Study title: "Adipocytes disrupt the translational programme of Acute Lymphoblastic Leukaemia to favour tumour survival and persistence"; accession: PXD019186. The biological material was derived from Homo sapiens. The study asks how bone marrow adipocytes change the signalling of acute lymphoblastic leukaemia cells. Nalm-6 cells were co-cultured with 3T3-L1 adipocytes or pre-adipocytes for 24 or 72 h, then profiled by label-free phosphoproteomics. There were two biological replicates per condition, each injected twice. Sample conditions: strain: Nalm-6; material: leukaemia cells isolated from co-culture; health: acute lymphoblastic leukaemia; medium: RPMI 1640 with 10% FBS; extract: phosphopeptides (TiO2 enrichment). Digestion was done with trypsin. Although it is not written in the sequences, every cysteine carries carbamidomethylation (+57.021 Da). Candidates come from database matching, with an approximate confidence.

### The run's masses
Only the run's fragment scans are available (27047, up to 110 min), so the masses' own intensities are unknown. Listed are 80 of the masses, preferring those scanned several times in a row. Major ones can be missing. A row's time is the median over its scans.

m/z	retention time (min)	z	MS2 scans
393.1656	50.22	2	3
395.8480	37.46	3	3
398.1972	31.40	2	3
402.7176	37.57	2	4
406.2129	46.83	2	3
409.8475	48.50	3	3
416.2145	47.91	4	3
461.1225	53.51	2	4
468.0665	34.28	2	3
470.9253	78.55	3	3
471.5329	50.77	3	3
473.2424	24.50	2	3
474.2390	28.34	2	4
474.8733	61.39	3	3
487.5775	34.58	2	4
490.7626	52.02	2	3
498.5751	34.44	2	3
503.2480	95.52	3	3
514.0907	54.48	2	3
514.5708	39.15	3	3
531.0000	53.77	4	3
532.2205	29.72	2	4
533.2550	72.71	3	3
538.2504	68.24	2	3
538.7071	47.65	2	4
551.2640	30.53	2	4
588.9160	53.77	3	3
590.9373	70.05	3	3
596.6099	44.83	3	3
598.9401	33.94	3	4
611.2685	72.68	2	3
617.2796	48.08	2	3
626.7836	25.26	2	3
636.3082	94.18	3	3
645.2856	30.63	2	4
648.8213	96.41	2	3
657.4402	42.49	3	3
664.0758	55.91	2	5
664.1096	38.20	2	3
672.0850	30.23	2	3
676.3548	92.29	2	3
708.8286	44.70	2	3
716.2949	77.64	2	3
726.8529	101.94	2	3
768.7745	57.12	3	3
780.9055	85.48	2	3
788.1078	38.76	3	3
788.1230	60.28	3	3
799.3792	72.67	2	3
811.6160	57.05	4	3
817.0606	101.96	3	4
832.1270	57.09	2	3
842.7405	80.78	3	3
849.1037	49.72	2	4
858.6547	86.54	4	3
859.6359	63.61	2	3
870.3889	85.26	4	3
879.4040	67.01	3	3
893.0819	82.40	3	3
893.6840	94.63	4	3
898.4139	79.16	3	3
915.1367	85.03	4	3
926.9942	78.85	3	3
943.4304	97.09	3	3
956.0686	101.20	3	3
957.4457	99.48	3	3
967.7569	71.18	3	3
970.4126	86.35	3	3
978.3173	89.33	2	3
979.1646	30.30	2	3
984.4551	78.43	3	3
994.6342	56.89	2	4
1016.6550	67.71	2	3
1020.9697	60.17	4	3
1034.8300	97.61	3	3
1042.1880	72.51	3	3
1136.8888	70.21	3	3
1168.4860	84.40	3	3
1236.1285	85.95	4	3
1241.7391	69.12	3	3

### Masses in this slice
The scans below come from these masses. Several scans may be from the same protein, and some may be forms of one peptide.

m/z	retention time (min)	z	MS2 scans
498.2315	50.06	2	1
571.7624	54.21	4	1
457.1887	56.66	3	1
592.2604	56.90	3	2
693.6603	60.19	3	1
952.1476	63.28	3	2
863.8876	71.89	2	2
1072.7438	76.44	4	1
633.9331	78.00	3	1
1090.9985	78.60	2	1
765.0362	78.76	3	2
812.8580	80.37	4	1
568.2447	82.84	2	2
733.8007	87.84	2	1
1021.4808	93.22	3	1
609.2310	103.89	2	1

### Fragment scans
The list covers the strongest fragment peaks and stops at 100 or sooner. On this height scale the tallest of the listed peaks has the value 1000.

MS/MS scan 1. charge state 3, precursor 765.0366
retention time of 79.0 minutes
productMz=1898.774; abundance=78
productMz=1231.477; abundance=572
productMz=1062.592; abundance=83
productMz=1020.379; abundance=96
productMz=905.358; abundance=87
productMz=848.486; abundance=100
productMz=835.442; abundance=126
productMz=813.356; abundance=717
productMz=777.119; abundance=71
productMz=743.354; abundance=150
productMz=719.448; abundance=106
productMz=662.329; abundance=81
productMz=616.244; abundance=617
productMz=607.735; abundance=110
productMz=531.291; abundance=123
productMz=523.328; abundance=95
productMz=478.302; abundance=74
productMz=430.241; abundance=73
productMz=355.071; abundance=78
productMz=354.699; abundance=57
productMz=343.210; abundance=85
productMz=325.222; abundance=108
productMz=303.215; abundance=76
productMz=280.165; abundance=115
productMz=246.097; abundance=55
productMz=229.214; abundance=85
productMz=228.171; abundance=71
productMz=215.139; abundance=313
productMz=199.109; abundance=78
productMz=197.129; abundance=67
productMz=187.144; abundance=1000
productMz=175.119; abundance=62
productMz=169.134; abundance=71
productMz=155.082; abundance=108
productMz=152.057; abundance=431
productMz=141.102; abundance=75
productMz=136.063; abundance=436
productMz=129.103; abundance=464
Peak identities: 175.119 [y1] | 187.144 [a2] | 197.129 [b2-H2O] | 199.109 [internal PT] | 215.139 [b2] | 228.171 [internal VK] | 325.222 [internal PVK] | 343.210 [y3] | 430.241 [y4] | 531.291 [y5] | 607.735 [y10-NH3²⁺] | 616.244 [y10²⁺] | 662.329 [y6] | 813.356 [y14²⁺] | 905.358 [y7] | 1020.379 [y8] | 1231.477 [y10]
Top candidate: TLEPVKPPTVPNDY(+79.97)MTSPAR (prob. 99%)

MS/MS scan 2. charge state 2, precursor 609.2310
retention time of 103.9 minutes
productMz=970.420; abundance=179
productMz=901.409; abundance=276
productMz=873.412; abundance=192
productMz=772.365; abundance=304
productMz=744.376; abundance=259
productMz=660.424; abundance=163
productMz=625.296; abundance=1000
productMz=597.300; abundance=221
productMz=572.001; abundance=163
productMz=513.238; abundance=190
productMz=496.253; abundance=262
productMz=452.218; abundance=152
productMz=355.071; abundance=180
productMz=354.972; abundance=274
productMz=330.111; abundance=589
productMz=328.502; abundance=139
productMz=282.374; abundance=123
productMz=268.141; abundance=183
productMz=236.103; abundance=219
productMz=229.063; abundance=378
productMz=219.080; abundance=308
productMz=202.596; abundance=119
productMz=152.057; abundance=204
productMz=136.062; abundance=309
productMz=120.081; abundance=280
Peak identities: 120.081 [imm F] | 219.080 [y2-H3PO4] | 268.141 [b2] | 496.253 [b4] | 597.300 [a5] | 625.296 [b5] | 772.365 [b6] | 873.412 [a7] | 901.409 [b7]
Top candidate: (-17.03)-QRIDEFES(+79.97)M (prob. 99%)

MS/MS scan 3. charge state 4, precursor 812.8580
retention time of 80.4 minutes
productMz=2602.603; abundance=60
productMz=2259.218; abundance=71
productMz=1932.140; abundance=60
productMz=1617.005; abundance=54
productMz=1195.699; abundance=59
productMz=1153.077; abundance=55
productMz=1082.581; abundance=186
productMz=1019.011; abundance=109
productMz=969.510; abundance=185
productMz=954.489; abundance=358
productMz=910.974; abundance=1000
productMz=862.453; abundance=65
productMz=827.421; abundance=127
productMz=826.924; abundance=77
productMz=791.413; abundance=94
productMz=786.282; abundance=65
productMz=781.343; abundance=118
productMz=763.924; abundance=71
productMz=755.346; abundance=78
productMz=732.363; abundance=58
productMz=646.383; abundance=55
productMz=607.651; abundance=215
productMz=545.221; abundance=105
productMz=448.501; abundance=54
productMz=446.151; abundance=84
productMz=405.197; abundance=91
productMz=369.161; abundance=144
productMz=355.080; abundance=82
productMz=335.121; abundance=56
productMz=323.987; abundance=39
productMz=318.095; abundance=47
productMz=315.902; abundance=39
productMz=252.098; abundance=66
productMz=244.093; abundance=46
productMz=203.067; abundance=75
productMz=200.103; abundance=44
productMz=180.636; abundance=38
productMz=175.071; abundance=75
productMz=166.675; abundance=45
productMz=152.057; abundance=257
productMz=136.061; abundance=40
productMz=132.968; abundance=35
Peak identities: 175.071 [a2] | 200.103 [internal AQ] | 203.067 [b2] | 244.093 [internal DQ] | 318.095 [b3] | 405.197 [y3] | 446.151 [b4] | 545.221 [b5] | 607.651 [y16³⁺] | 646.383 [y5] | 791.413 [y13²⁺] | 826.924 [y14²⁺] | 827.421 [y14²⁺ 13C] | 862.453 [y15²⁺] | 910.974 [y16²⁺] | 954.489 [y17²⁺] | 969.510 [y8] | 1019.011 [y18²⁺] | 1082.581 [y9]
Top candidate: DSDQVAQS(+79.97)DGEESPAAEEQLLGEHIKEEK (prob. 98%)

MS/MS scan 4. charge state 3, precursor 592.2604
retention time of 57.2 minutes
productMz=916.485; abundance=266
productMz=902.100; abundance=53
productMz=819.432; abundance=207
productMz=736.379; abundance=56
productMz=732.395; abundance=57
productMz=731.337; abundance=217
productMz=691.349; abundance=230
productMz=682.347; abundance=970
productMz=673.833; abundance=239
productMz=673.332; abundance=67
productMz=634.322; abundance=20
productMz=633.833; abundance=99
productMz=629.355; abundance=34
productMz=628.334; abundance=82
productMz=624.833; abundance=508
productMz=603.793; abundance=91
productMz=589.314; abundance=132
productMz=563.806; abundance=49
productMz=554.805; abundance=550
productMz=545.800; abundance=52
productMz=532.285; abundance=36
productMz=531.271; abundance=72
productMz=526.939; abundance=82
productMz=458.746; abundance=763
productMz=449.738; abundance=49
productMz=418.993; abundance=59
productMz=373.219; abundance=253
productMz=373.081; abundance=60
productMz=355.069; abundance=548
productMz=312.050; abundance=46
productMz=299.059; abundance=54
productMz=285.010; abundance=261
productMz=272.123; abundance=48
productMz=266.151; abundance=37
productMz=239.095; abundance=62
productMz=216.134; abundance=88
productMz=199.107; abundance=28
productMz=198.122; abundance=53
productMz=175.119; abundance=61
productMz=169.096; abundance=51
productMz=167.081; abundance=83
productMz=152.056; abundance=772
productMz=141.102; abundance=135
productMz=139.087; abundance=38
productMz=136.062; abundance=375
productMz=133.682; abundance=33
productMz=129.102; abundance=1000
Peak identities: 175.119 [y1] | 198.122 [b2-H2O] | 199.107 [b2-NH3] | 216.134 [b2] | 373.219 [y3] | 449.738 [y7-H3PO4²⁺] | 554.805 [y9-H3PO4²⁺] | 603.793 [y9²⁺] | 673.833 [y11-H3PO4²⁺] | 731.337 [y12-H3PO4²⁺]
Top candidate: SKDAS(+79.97)PINRWS(+79.97)PTR (prob. 75%); or S(+79.97)KDASPINRWS(+79.97)PTR (prob. 10%)

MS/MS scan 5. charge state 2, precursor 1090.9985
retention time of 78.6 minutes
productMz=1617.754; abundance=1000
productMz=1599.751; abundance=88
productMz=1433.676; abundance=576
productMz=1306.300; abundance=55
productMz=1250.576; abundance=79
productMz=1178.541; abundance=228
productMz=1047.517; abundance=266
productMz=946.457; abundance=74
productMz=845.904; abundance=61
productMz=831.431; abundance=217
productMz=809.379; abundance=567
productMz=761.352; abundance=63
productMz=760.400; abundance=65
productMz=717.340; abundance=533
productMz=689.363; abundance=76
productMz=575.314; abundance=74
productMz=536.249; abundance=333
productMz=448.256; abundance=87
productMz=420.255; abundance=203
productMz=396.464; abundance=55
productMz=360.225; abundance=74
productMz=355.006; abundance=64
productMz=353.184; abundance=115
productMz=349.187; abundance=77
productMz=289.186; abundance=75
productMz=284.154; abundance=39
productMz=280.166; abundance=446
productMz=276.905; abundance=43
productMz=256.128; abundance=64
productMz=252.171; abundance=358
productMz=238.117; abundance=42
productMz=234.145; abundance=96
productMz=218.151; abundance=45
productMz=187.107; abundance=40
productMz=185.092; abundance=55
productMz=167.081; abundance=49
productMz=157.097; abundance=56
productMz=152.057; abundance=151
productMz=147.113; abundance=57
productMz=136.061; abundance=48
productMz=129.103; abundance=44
Peak identities: 129.103 [y1-H2O] | 147.113 [y1] | 157.097 [internal PS-CO] | 167.081 [internal PS-H2O] | 185.092 [internal PS] | 187.107 [b2] | 218.151 [y2] | 256.128 [b3-H3PO4] | 289.186 [y3] | 353.184 [b4-H3PO4] | 360.225 [y4] | 575.314 [y6] | 689.363 [y7] | 717.340 [y15²⁺] | 760.400 [y8] | 809.379 [y17²⁺] | 831.431 [y9] | 946.457 [y10] | 1047.517 [y11] | 1178.541 [y12] | 1433.676 [y15] | 1599.751 [y17-H2O] | 1617.754 [y17]
Top candidate: VSS(+79.97)PLPSPSAMTDAANSQAAAK (prob. 95%)

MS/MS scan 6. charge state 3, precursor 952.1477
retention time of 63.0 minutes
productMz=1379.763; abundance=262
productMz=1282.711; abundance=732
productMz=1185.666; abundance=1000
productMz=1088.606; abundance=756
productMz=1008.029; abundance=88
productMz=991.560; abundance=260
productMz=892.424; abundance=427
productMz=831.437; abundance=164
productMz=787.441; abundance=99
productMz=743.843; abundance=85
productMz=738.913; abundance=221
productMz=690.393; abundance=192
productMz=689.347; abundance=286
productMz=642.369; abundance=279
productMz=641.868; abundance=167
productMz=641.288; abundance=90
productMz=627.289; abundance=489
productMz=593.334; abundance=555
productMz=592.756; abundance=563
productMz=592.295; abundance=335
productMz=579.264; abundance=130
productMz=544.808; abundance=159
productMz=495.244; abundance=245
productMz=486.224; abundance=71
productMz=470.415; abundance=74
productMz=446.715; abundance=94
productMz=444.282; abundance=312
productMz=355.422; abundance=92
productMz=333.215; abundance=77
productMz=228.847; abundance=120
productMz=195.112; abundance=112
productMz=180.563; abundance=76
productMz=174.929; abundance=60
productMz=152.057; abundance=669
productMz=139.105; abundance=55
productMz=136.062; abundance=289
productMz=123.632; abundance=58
Peak identities: 195.112 [internal PP] | 444.282 [y4] | 446.715 [b8-H3PO4²⁺] | 495.244 [b9-H3PO4²⁺] | 544.808 [y10²⁺] | 592.295 [b11-H3PO4²⁺] | 592.756 [b10²⁺] | 593.334 [y11²⁺] | 641.288 [b11²⁺] | 641.868 [y12²⁺] | 689.347 [b13-H3PO4²⁺] | 690.393 [y13²⁺] | 738.913 [y14²⁺] | 787.441 [y15²⁺] | 892.424 [b8-H3PO4] | 991.560 [y9] | 1088.606 [y10] | 1185.666 [y11] | 1282.711 [y12] | 1379.763 [y13]
Top candidate: VISHDRDS(+79.97)PPPPPPPPPPPQPQPSLK (prob. 75%); or VIS(+79.97)HDRDSPPPPPPPPPPPQPQPSLK (prob. 15%)

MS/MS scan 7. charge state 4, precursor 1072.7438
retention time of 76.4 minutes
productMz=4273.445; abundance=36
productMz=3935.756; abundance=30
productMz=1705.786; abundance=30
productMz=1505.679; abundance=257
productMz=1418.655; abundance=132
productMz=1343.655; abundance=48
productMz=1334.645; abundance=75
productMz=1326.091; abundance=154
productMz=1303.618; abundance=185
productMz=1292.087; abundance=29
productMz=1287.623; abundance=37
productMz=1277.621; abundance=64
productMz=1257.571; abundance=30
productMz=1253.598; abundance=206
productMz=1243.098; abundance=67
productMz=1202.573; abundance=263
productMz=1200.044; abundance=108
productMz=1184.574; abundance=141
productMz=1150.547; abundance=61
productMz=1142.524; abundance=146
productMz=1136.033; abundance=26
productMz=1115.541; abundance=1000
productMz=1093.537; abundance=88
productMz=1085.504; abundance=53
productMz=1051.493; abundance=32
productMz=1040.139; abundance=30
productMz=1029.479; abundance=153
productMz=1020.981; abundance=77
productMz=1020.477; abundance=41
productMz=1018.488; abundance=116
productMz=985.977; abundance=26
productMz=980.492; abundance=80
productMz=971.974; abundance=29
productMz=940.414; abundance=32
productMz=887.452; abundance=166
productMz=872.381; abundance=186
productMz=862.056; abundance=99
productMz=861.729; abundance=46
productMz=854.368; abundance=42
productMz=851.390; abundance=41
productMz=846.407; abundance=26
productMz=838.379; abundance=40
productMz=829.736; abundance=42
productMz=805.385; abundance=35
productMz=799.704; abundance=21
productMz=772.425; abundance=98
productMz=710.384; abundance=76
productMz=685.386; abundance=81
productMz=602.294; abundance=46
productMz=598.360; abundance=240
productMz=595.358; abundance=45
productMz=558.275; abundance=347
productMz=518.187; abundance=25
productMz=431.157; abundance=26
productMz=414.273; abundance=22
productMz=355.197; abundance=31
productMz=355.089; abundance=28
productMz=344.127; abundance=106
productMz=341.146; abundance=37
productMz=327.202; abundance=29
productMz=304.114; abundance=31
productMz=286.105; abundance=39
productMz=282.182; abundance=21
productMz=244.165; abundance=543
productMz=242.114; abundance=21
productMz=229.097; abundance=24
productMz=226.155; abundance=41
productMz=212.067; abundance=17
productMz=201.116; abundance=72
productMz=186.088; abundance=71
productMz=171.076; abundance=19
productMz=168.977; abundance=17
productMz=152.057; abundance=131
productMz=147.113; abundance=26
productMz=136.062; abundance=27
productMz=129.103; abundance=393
Peak identities: none
Top candidate: unknown

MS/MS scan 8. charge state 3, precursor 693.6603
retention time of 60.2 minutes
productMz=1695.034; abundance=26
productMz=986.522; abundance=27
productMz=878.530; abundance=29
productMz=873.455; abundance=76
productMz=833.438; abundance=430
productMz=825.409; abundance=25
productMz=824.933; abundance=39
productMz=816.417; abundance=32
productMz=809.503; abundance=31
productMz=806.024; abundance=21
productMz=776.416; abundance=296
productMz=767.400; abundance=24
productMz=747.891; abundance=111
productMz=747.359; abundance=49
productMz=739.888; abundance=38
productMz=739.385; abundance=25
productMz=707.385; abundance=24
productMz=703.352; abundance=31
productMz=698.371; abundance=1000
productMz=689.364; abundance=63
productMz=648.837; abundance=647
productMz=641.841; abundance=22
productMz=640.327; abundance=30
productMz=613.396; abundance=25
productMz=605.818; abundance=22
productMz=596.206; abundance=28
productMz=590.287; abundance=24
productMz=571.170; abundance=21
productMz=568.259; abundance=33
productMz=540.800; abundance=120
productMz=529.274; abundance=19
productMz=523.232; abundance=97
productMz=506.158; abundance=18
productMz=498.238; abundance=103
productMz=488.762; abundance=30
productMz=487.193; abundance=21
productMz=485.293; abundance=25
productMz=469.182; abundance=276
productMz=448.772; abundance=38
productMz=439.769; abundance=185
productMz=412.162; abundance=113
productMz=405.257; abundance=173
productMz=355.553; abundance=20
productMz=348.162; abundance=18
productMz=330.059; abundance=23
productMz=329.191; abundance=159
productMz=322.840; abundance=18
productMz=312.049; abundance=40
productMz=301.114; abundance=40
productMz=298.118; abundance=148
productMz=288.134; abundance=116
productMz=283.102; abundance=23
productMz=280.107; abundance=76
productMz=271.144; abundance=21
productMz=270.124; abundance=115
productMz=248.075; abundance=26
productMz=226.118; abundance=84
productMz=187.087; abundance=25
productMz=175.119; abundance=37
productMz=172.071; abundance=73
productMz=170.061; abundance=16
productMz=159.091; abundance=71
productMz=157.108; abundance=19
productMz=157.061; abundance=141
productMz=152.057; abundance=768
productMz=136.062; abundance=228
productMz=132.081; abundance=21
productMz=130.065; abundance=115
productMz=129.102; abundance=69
Peak identities: 157.108 [y1-H2O] | 159.091 [imm W] | 172.071 [internal NG] | 175.119 [y1] | 288.134 [a2] | 298.118 [b2-H2O] | 329.191 [y3] | 405.257 [y7²⁺] | 412.162 [b3-H2O] | 439.769 [y8-H3PO4²⁺] | 469.182 [b4-H2O] | 485.293 [y4] | 487.193 [b4] | 488.762 [y8²⁺] | 540.800 [y10-H3PO4²⁺] | 568.259 [b5-H2O] | 613.396 [y5] | 648.837 [y12-H3PO4²⁺] | 698.371 [y13-H3PO4²⁺] | 747.359 [y13²⁺] | 747.891 [y14-H3PO4²⁺] | 776.416 [y15-H3PO4²⁺] | 809.503 [y7] | 825.409 [y15²⁺] | 833.438 [y16-H3PO4²⁺] | 878.530 [y8-H3PO4]
Top candidate: EWNGVVSESDS(+79.97)PVKRPGR (prob. 98%)

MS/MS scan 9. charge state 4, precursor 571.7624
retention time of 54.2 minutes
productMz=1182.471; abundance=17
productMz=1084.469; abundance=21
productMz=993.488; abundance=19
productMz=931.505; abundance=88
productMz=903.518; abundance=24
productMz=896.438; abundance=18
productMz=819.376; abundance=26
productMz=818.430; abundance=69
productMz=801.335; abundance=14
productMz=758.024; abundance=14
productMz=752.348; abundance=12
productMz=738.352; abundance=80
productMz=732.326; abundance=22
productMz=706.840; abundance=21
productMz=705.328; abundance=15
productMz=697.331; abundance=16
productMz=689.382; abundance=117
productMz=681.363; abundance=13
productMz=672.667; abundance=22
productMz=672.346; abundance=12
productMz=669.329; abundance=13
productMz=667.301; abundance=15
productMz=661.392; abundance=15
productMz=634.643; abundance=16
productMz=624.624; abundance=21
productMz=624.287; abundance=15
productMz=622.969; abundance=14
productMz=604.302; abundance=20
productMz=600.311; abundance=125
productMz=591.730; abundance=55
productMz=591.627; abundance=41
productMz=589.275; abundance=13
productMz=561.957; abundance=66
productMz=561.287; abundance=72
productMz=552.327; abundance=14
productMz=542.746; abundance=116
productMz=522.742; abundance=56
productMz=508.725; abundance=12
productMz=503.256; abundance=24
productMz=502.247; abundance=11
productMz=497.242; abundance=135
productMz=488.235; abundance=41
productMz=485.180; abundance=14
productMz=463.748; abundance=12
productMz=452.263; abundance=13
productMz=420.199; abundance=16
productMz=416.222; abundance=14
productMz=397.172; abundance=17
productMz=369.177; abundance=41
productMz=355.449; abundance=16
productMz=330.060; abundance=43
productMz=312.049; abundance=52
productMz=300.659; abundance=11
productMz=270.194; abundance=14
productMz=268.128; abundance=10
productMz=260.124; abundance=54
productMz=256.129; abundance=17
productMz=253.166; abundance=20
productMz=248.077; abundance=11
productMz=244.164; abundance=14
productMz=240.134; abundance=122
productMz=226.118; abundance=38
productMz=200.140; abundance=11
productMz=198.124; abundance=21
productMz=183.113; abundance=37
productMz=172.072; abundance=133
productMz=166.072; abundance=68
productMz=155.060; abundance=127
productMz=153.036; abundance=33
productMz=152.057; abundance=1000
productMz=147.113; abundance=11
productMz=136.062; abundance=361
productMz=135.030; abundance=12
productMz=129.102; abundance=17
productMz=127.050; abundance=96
Peak identities: 172.072 [b2] | 260.124 [y3] | 268.128 [b3-NH3] | 300.659 [y6²⁺] | 397.172 [b4-NH3] | 416.222 [y4] | 503.256 [y5] | 542.746 [y11-H3PO4²⁺] | 591.730 [y11²⁺] | 600.311 [y6] | 624.287 [y18³⁺] | 624.624 [y18³⁺ 13C] | 667.301 [y19³⁺] | 669.329 [y7-H3PO4] | 752.348 [y16-H3PO4²⁺] | 801.335 [y16²⁺] | 1084.469 [y11-H3PO4] | 1182.471 [y11]
Top candidate: GNLELRPGGAHPGTCS(+79.97)PSRPGS (prob. 80%); or GNLELRPGGAHPGT(+79.97)CSPSRPGS (prob. 10%)

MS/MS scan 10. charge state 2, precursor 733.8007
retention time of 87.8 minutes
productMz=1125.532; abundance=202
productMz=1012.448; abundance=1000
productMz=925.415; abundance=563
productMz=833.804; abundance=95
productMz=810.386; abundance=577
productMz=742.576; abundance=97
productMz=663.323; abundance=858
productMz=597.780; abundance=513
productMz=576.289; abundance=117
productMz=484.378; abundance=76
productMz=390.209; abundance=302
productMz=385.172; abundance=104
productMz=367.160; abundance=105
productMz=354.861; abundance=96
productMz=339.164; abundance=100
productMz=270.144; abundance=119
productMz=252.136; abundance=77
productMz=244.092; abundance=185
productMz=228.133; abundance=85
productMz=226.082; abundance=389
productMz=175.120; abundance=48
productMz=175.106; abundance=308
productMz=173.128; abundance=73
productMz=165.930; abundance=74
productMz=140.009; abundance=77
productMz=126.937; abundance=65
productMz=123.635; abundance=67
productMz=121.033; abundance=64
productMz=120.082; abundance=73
Peak identities: 120.082 [imm F] | 175.120 [y1] | 244.092 [b3-H3PO4] | 390.209 [y3] | 576.289 [y4] | 597.780 [y10-H3PO4²⁺] | 663.323 [y5] | 810.386 [y6] | 925.415 [y7] | 1012.448 [y8] | 1125.532 [y9]
Top candidate: SSS(+79.97)LSDFSWSQR (prob. 60%); or SS(+79.97)SLSDFSWSQR (prob. 20%); or S(+79.97)SSLSDFSWSQR (prob. 15%)

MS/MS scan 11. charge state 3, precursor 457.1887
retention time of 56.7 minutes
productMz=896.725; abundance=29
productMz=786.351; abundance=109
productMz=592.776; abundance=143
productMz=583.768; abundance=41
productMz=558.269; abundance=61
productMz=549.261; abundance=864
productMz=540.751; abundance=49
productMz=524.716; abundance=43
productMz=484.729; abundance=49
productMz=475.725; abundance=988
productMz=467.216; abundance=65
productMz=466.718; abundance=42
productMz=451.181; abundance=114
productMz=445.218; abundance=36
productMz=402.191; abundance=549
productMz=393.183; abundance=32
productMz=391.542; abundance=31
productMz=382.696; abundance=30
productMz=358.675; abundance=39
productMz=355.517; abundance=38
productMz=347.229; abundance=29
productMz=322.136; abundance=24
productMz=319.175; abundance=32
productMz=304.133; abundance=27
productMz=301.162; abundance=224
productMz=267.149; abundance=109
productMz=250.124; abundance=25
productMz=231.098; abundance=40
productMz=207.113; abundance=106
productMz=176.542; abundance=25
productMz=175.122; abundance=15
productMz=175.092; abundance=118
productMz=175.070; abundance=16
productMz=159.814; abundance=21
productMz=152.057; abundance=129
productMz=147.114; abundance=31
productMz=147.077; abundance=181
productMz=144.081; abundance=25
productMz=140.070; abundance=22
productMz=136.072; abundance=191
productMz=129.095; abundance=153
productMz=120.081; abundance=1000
Peak identities: 120.081 [imm F] | 147.077 [a2] | 175.070 [b2] | 175.122 [y1] | 301.162 [y3-H2O] | 304.133 [b3-H2O] | 319.175 [y3] | 322.136 [b3] | 358.675 [y7-H3PO4²⁺] | 402.191 [y8-H3PO4²⁺] | 445.218 [y5-H3PO4] | 451.181 [y8²⁺] | 475.725 [y9-H3PO4²⁺] | 524.716 [y9²⁺] | 549.261 [y10-H3PO4²⁺] | 592.776 [y11-H3PO4²⁺]
Top candidate: SSFFSDRGS(+79.97)GSR (prob. 90%); or SSFFSDRGSGS(+79.97)R (prob. 10%)

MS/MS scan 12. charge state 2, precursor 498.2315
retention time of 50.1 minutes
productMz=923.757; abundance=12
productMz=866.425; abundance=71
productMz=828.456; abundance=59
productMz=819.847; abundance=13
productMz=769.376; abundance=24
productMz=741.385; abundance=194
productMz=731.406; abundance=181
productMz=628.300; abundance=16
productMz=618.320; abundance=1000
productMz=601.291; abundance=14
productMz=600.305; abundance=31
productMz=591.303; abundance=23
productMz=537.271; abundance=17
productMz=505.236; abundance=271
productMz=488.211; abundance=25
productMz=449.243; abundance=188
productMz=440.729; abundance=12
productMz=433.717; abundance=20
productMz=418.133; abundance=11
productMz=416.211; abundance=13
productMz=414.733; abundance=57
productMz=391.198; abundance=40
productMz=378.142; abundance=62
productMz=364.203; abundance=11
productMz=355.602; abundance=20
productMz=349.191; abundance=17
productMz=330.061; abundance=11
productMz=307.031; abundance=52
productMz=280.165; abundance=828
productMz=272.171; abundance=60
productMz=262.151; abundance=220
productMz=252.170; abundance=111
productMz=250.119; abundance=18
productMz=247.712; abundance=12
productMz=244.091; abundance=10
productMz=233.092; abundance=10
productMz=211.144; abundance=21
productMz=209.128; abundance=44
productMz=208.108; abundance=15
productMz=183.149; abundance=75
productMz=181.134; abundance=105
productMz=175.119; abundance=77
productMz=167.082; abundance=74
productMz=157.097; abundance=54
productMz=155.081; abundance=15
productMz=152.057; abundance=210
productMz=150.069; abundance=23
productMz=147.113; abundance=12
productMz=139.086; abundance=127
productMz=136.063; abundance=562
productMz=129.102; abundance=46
Peak identities: 167.082 [b2-H3PO4] | 175.119 [y1] | 183.149 [internal PI-CO] | 211.144 [internal PI] | 244.091 [internal NE] | 262.151 [y2] | 280.165 [b3-H3PO4] | 378.142 [b3] | 414.733 [y7²⁺] | 449.243 [precursor-H3PO4²⁺] | 488.211 [y4-NH3] | 505.236 [y4] | 600.305 [y5-H2O] | 601.291 [y5-NH3] | 618.320 [y5] | 731.406 [y6] | 828.456 [y7]
Top candidate: S(+79.97)PIINESR (prob. 99%)

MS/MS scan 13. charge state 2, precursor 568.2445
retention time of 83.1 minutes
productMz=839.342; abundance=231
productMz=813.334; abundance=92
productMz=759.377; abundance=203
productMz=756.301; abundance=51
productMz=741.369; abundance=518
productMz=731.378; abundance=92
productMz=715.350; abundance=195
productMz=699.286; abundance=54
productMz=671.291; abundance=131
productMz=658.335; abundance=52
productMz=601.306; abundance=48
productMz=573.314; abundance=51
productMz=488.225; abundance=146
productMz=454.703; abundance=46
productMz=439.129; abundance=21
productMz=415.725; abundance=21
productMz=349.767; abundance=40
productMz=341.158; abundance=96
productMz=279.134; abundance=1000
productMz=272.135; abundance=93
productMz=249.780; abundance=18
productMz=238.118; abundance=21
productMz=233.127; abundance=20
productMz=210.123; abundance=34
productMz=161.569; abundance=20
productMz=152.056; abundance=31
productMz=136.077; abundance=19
Peak identities: none
Top candidate: unknown

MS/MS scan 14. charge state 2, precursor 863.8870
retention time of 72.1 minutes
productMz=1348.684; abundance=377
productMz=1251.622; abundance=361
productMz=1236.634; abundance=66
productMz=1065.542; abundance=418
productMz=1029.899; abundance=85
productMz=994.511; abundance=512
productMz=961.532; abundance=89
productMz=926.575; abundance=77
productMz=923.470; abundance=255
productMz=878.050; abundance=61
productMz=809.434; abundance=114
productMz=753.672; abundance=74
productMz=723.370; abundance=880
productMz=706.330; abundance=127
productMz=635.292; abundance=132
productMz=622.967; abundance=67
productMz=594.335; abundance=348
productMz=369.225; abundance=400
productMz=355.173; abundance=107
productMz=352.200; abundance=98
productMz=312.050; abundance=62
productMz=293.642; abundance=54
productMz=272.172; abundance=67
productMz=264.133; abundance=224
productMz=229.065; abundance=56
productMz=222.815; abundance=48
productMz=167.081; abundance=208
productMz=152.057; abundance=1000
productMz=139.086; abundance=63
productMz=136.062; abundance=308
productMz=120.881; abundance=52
Peak identities: 272.172 [y2] | 352.200 [y3-NH3] | 369.225 [y3] | 594.335 [y5] | 635.292 [b7-H3PO4] | 706.330 [b8-H3PO4] | 723.370 [y13²⁺] | 809.434 [y7] | 923.470 [y8] | 994.511 [y9] | 1065.542 [y10] | 1251.622 [y11] | 1348.684 [y12]
Top candidate: GGS(+79.97)PPWAANSQPQPPR (prob. 99%)

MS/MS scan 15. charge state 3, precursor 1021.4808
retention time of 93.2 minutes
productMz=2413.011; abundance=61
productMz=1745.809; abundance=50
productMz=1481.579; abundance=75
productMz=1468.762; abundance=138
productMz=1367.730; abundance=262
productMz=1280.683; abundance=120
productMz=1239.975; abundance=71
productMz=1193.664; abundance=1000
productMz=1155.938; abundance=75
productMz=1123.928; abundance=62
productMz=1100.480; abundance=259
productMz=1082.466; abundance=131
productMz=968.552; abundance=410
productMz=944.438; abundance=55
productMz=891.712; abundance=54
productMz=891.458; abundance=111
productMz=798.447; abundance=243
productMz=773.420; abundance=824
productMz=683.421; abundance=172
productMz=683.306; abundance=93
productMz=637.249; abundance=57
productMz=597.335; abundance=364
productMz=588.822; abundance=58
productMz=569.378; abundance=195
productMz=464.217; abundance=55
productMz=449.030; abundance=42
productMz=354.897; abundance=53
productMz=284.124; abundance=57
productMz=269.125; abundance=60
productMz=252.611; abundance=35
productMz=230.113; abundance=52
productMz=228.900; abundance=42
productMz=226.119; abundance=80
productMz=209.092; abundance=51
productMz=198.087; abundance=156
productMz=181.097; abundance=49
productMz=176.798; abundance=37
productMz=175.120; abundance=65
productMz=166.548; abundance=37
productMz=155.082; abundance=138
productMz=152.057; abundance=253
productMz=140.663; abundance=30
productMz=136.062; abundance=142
Peak identities: 155.082 [internal PG] | 175.120 [y1] | 181.097 [a2] | 209.092 [b2] | 226.119 [internal PQ] | 230.113 [internal TQ] | 284.124 [internal PGE] | 464.217 [b5] | 569.378 [y5] | 588.822 [y11-NH3²⁺] | 597.335 [y11²⁺] | 683.421 [y6] | 798.447 [y7] | 968.552 [y9] | 1100.480 [b11-H3PO4] | 1193.664 [y11] | 1280.683 [y12] | 1367.730 [y13] | 1468.762 [y14] | 1481.579 [b14]
Top candidate: (-17.03)-QPPGTQQSHSS(+79.97)PGEITSSPQGLDNPALLR (prob. 65%); or (-17.03)-QPPGTQQSHS(+79.97)SPGEITSSPQGLDNPALLR (prob. 25%); or (-17.03)-QPPGTQQS(+79.97)HSSPGEITSSPQGLDNPALLR (prob. 5%)

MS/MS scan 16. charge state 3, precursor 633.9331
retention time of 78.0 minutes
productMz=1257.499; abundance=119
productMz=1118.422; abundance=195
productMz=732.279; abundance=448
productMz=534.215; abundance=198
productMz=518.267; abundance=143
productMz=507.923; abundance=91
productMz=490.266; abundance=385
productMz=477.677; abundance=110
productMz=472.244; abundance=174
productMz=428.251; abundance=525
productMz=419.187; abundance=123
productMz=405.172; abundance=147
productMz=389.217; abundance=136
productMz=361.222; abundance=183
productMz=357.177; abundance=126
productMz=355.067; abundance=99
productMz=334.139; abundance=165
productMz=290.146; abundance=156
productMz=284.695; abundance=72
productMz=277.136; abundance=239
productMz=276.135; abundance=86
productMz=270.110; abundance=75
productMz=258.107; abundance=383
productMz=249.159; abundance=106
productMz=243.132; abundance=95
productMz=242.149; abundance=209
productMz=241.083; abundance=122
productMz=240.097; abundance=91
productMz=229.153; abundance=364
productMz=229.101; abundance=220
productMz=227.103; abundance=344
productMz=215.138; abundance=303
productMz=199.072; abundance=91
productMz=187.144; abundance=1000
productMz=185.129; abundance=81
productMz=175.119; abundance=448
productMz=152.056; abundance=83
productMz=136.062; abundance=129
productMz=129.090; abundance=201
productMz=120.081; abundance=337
Peak identities: 175.119 [y1] | 187.144 [a2] | 215.138 [b2] | 290.146 [y2] | 357.177 [internal QEV] | 419.187 [y3] | 472.244 [b4] | 534.215 [y4] | 732.279 [y6-H3PO4] | 1118.422 [y9-H3PO4]
Top candidate: TIQEVLEEQS(+79.97)EDEDR (prob. 99%)

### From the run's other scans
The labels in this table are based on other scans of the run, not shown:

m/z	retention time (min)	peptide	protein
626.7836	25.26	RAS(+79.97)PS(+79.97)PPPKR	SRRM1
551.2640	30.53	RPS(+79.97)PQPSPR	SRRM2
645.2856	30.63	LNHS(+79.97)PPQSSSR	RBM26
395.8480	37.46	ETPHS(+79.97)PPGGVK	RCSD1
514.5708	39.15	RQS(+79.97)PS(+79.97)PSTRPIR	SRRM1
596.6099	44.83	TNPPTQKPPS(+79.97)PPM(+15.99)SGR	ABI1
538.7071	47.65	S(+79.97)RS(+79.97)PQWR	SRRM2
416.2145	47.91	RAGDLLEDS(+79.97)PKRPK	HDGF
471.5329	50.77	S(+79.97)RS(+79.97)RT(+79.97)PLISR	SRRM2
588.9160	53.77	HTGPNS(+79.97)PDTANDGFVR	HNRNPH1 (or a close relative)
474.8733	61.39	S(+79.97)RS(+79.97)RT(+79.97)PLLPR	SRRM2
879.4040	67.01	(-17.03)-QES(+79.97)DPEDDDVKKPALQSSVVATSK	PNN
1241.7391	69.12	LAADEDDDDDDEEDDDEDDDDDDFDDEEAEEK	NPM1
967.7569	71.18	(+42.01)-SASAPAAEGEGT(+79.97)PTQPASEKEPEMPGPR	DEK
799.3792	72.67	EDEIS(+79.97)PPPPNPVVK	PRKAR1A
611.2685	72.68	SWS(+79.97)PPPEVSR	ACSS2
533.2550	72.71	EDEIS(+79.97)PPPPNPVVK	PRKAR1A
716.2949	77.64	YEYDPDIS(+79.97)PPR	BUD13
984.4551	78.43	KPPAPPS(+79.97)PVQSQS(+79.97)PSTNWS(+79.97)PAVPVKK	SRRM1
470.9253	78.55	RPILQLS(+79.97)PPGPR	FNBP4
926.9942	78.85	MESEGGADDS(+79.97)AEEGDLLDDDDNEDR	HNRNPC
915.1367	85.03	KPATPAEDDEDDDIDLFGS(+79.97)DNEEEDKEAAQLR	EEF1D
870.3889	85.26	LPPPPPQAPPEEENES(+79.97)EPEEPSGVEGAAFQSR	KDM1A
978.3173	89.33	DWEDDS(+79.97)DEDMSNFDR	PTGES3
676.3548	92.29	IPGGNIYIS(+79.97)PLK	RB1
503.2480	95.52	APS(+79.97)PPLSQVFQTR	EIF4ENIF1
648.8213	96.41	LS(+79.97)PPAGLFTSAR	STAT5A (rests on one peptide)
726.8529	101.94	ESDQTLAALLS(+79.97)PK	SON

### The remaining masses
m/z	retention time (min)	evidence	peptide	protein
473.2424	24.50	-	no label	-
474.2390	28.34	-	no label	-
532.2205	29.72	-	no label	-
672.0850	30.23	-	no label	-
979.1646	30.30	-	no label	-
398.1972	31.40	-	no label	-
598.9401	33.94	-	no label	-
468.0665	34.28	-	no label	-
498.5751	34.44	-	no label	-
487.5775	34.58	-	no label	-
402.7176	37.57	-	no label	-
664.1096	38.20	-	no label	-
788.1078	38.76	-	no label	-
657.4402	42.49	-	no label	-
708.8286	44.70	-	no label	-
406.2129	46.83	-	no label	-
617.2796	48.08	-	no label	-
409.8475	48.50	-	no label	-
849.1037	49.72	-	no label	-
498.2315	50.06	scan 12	S(+79.97)PIINESR	PRP4K
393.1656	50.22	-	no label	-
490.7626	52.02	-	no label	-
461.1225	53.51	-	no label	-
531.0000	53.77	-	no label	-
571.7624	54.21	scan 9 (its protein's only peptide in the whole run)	GNLELRPGGAHPGTCS(+79.97)PSRPGS (site uncertain)	CDK5RAP2 (rests on one peptide)
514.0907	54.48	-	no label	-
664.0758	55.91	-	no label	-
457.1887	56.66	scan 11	SSFFSDRGS(+79.97)GSR (site uncertain)	DDX3X
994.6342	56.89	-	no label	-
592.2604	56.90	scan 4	SKDAS(+79.97)PINRWS(+79.97)PTR (site uncertain)	PRP4K
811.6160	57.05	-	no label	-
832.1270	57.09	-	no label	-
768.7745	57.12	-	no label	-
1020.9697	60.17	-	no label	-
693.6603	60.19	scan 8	EWNGVVSESDS(+79.97)PVKRPGR	LIG1
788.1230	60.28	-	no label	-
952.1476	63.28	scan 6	VISHDRDS(+79.97)PPPPPPPPPPPQPQPSLK (site uncertain)	VIRMA
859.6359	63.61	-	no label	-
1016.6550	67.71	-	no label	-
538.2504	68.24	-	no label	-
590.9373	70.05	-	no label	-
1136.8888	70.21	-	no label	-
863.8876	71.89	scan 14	GGS(+79.97)PPWAANSQPQPPR	MYLK
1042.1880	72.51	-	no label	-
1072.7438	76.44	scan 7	no label	-
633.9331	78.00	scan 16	TIQEVLEEQS(+79.97)EDEDR	LIG1
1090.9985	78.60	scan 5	VSS(+79.97)PLPSPSAMTDAANSQAAAK	GATAD2B
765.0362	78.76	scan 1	TLEPVKPPTVPNDY(+79.97)MTSPAR	ABI1
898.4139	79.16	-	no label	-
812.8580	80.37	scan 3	DSDQVAQS(+79.97)DGEESPAAEEQLLGEHIKEEK	SEC31A
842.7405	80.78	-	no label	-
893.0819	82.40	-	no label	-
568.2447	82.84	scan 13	no label	-
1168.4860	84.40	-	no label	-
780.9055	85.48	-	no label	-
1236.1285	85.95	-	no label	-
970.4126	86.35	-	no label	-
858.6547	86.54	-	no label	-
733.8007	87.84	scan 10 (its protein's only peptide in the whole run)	SSS(+79.97)LSDFSWSQR (site uncertain)	CYTIP (rests on one peptide)
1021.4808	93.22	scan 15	(-17.03)-QPPGTQQSHSS(+79.97)PGEITSSPQGLDNPALLR (site uncertain)	DDI2
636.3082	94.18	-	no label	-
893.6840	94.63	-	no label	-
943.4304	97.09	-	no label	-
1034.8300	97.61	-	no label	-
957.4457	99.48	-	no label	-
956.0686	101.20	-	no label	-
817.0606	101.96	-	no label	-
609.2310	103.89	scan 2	(-17.03)-QRIDEFES(+79.97)M	MSN (or a close relative)

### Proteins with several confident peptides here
- Scans 4 and 12: 2 peptides of Serine/threonine-protein kinase PRP4 homolog (PRP4K, Q13523). These scans cover residues 277-284 and 427-440 of its 1007 residues.
- Scans 8 and 16: 2 peptides of DNA ligase 1 (LIG1, P18858). These scans cover residues 41-58 and 132-146 of its 919 residues.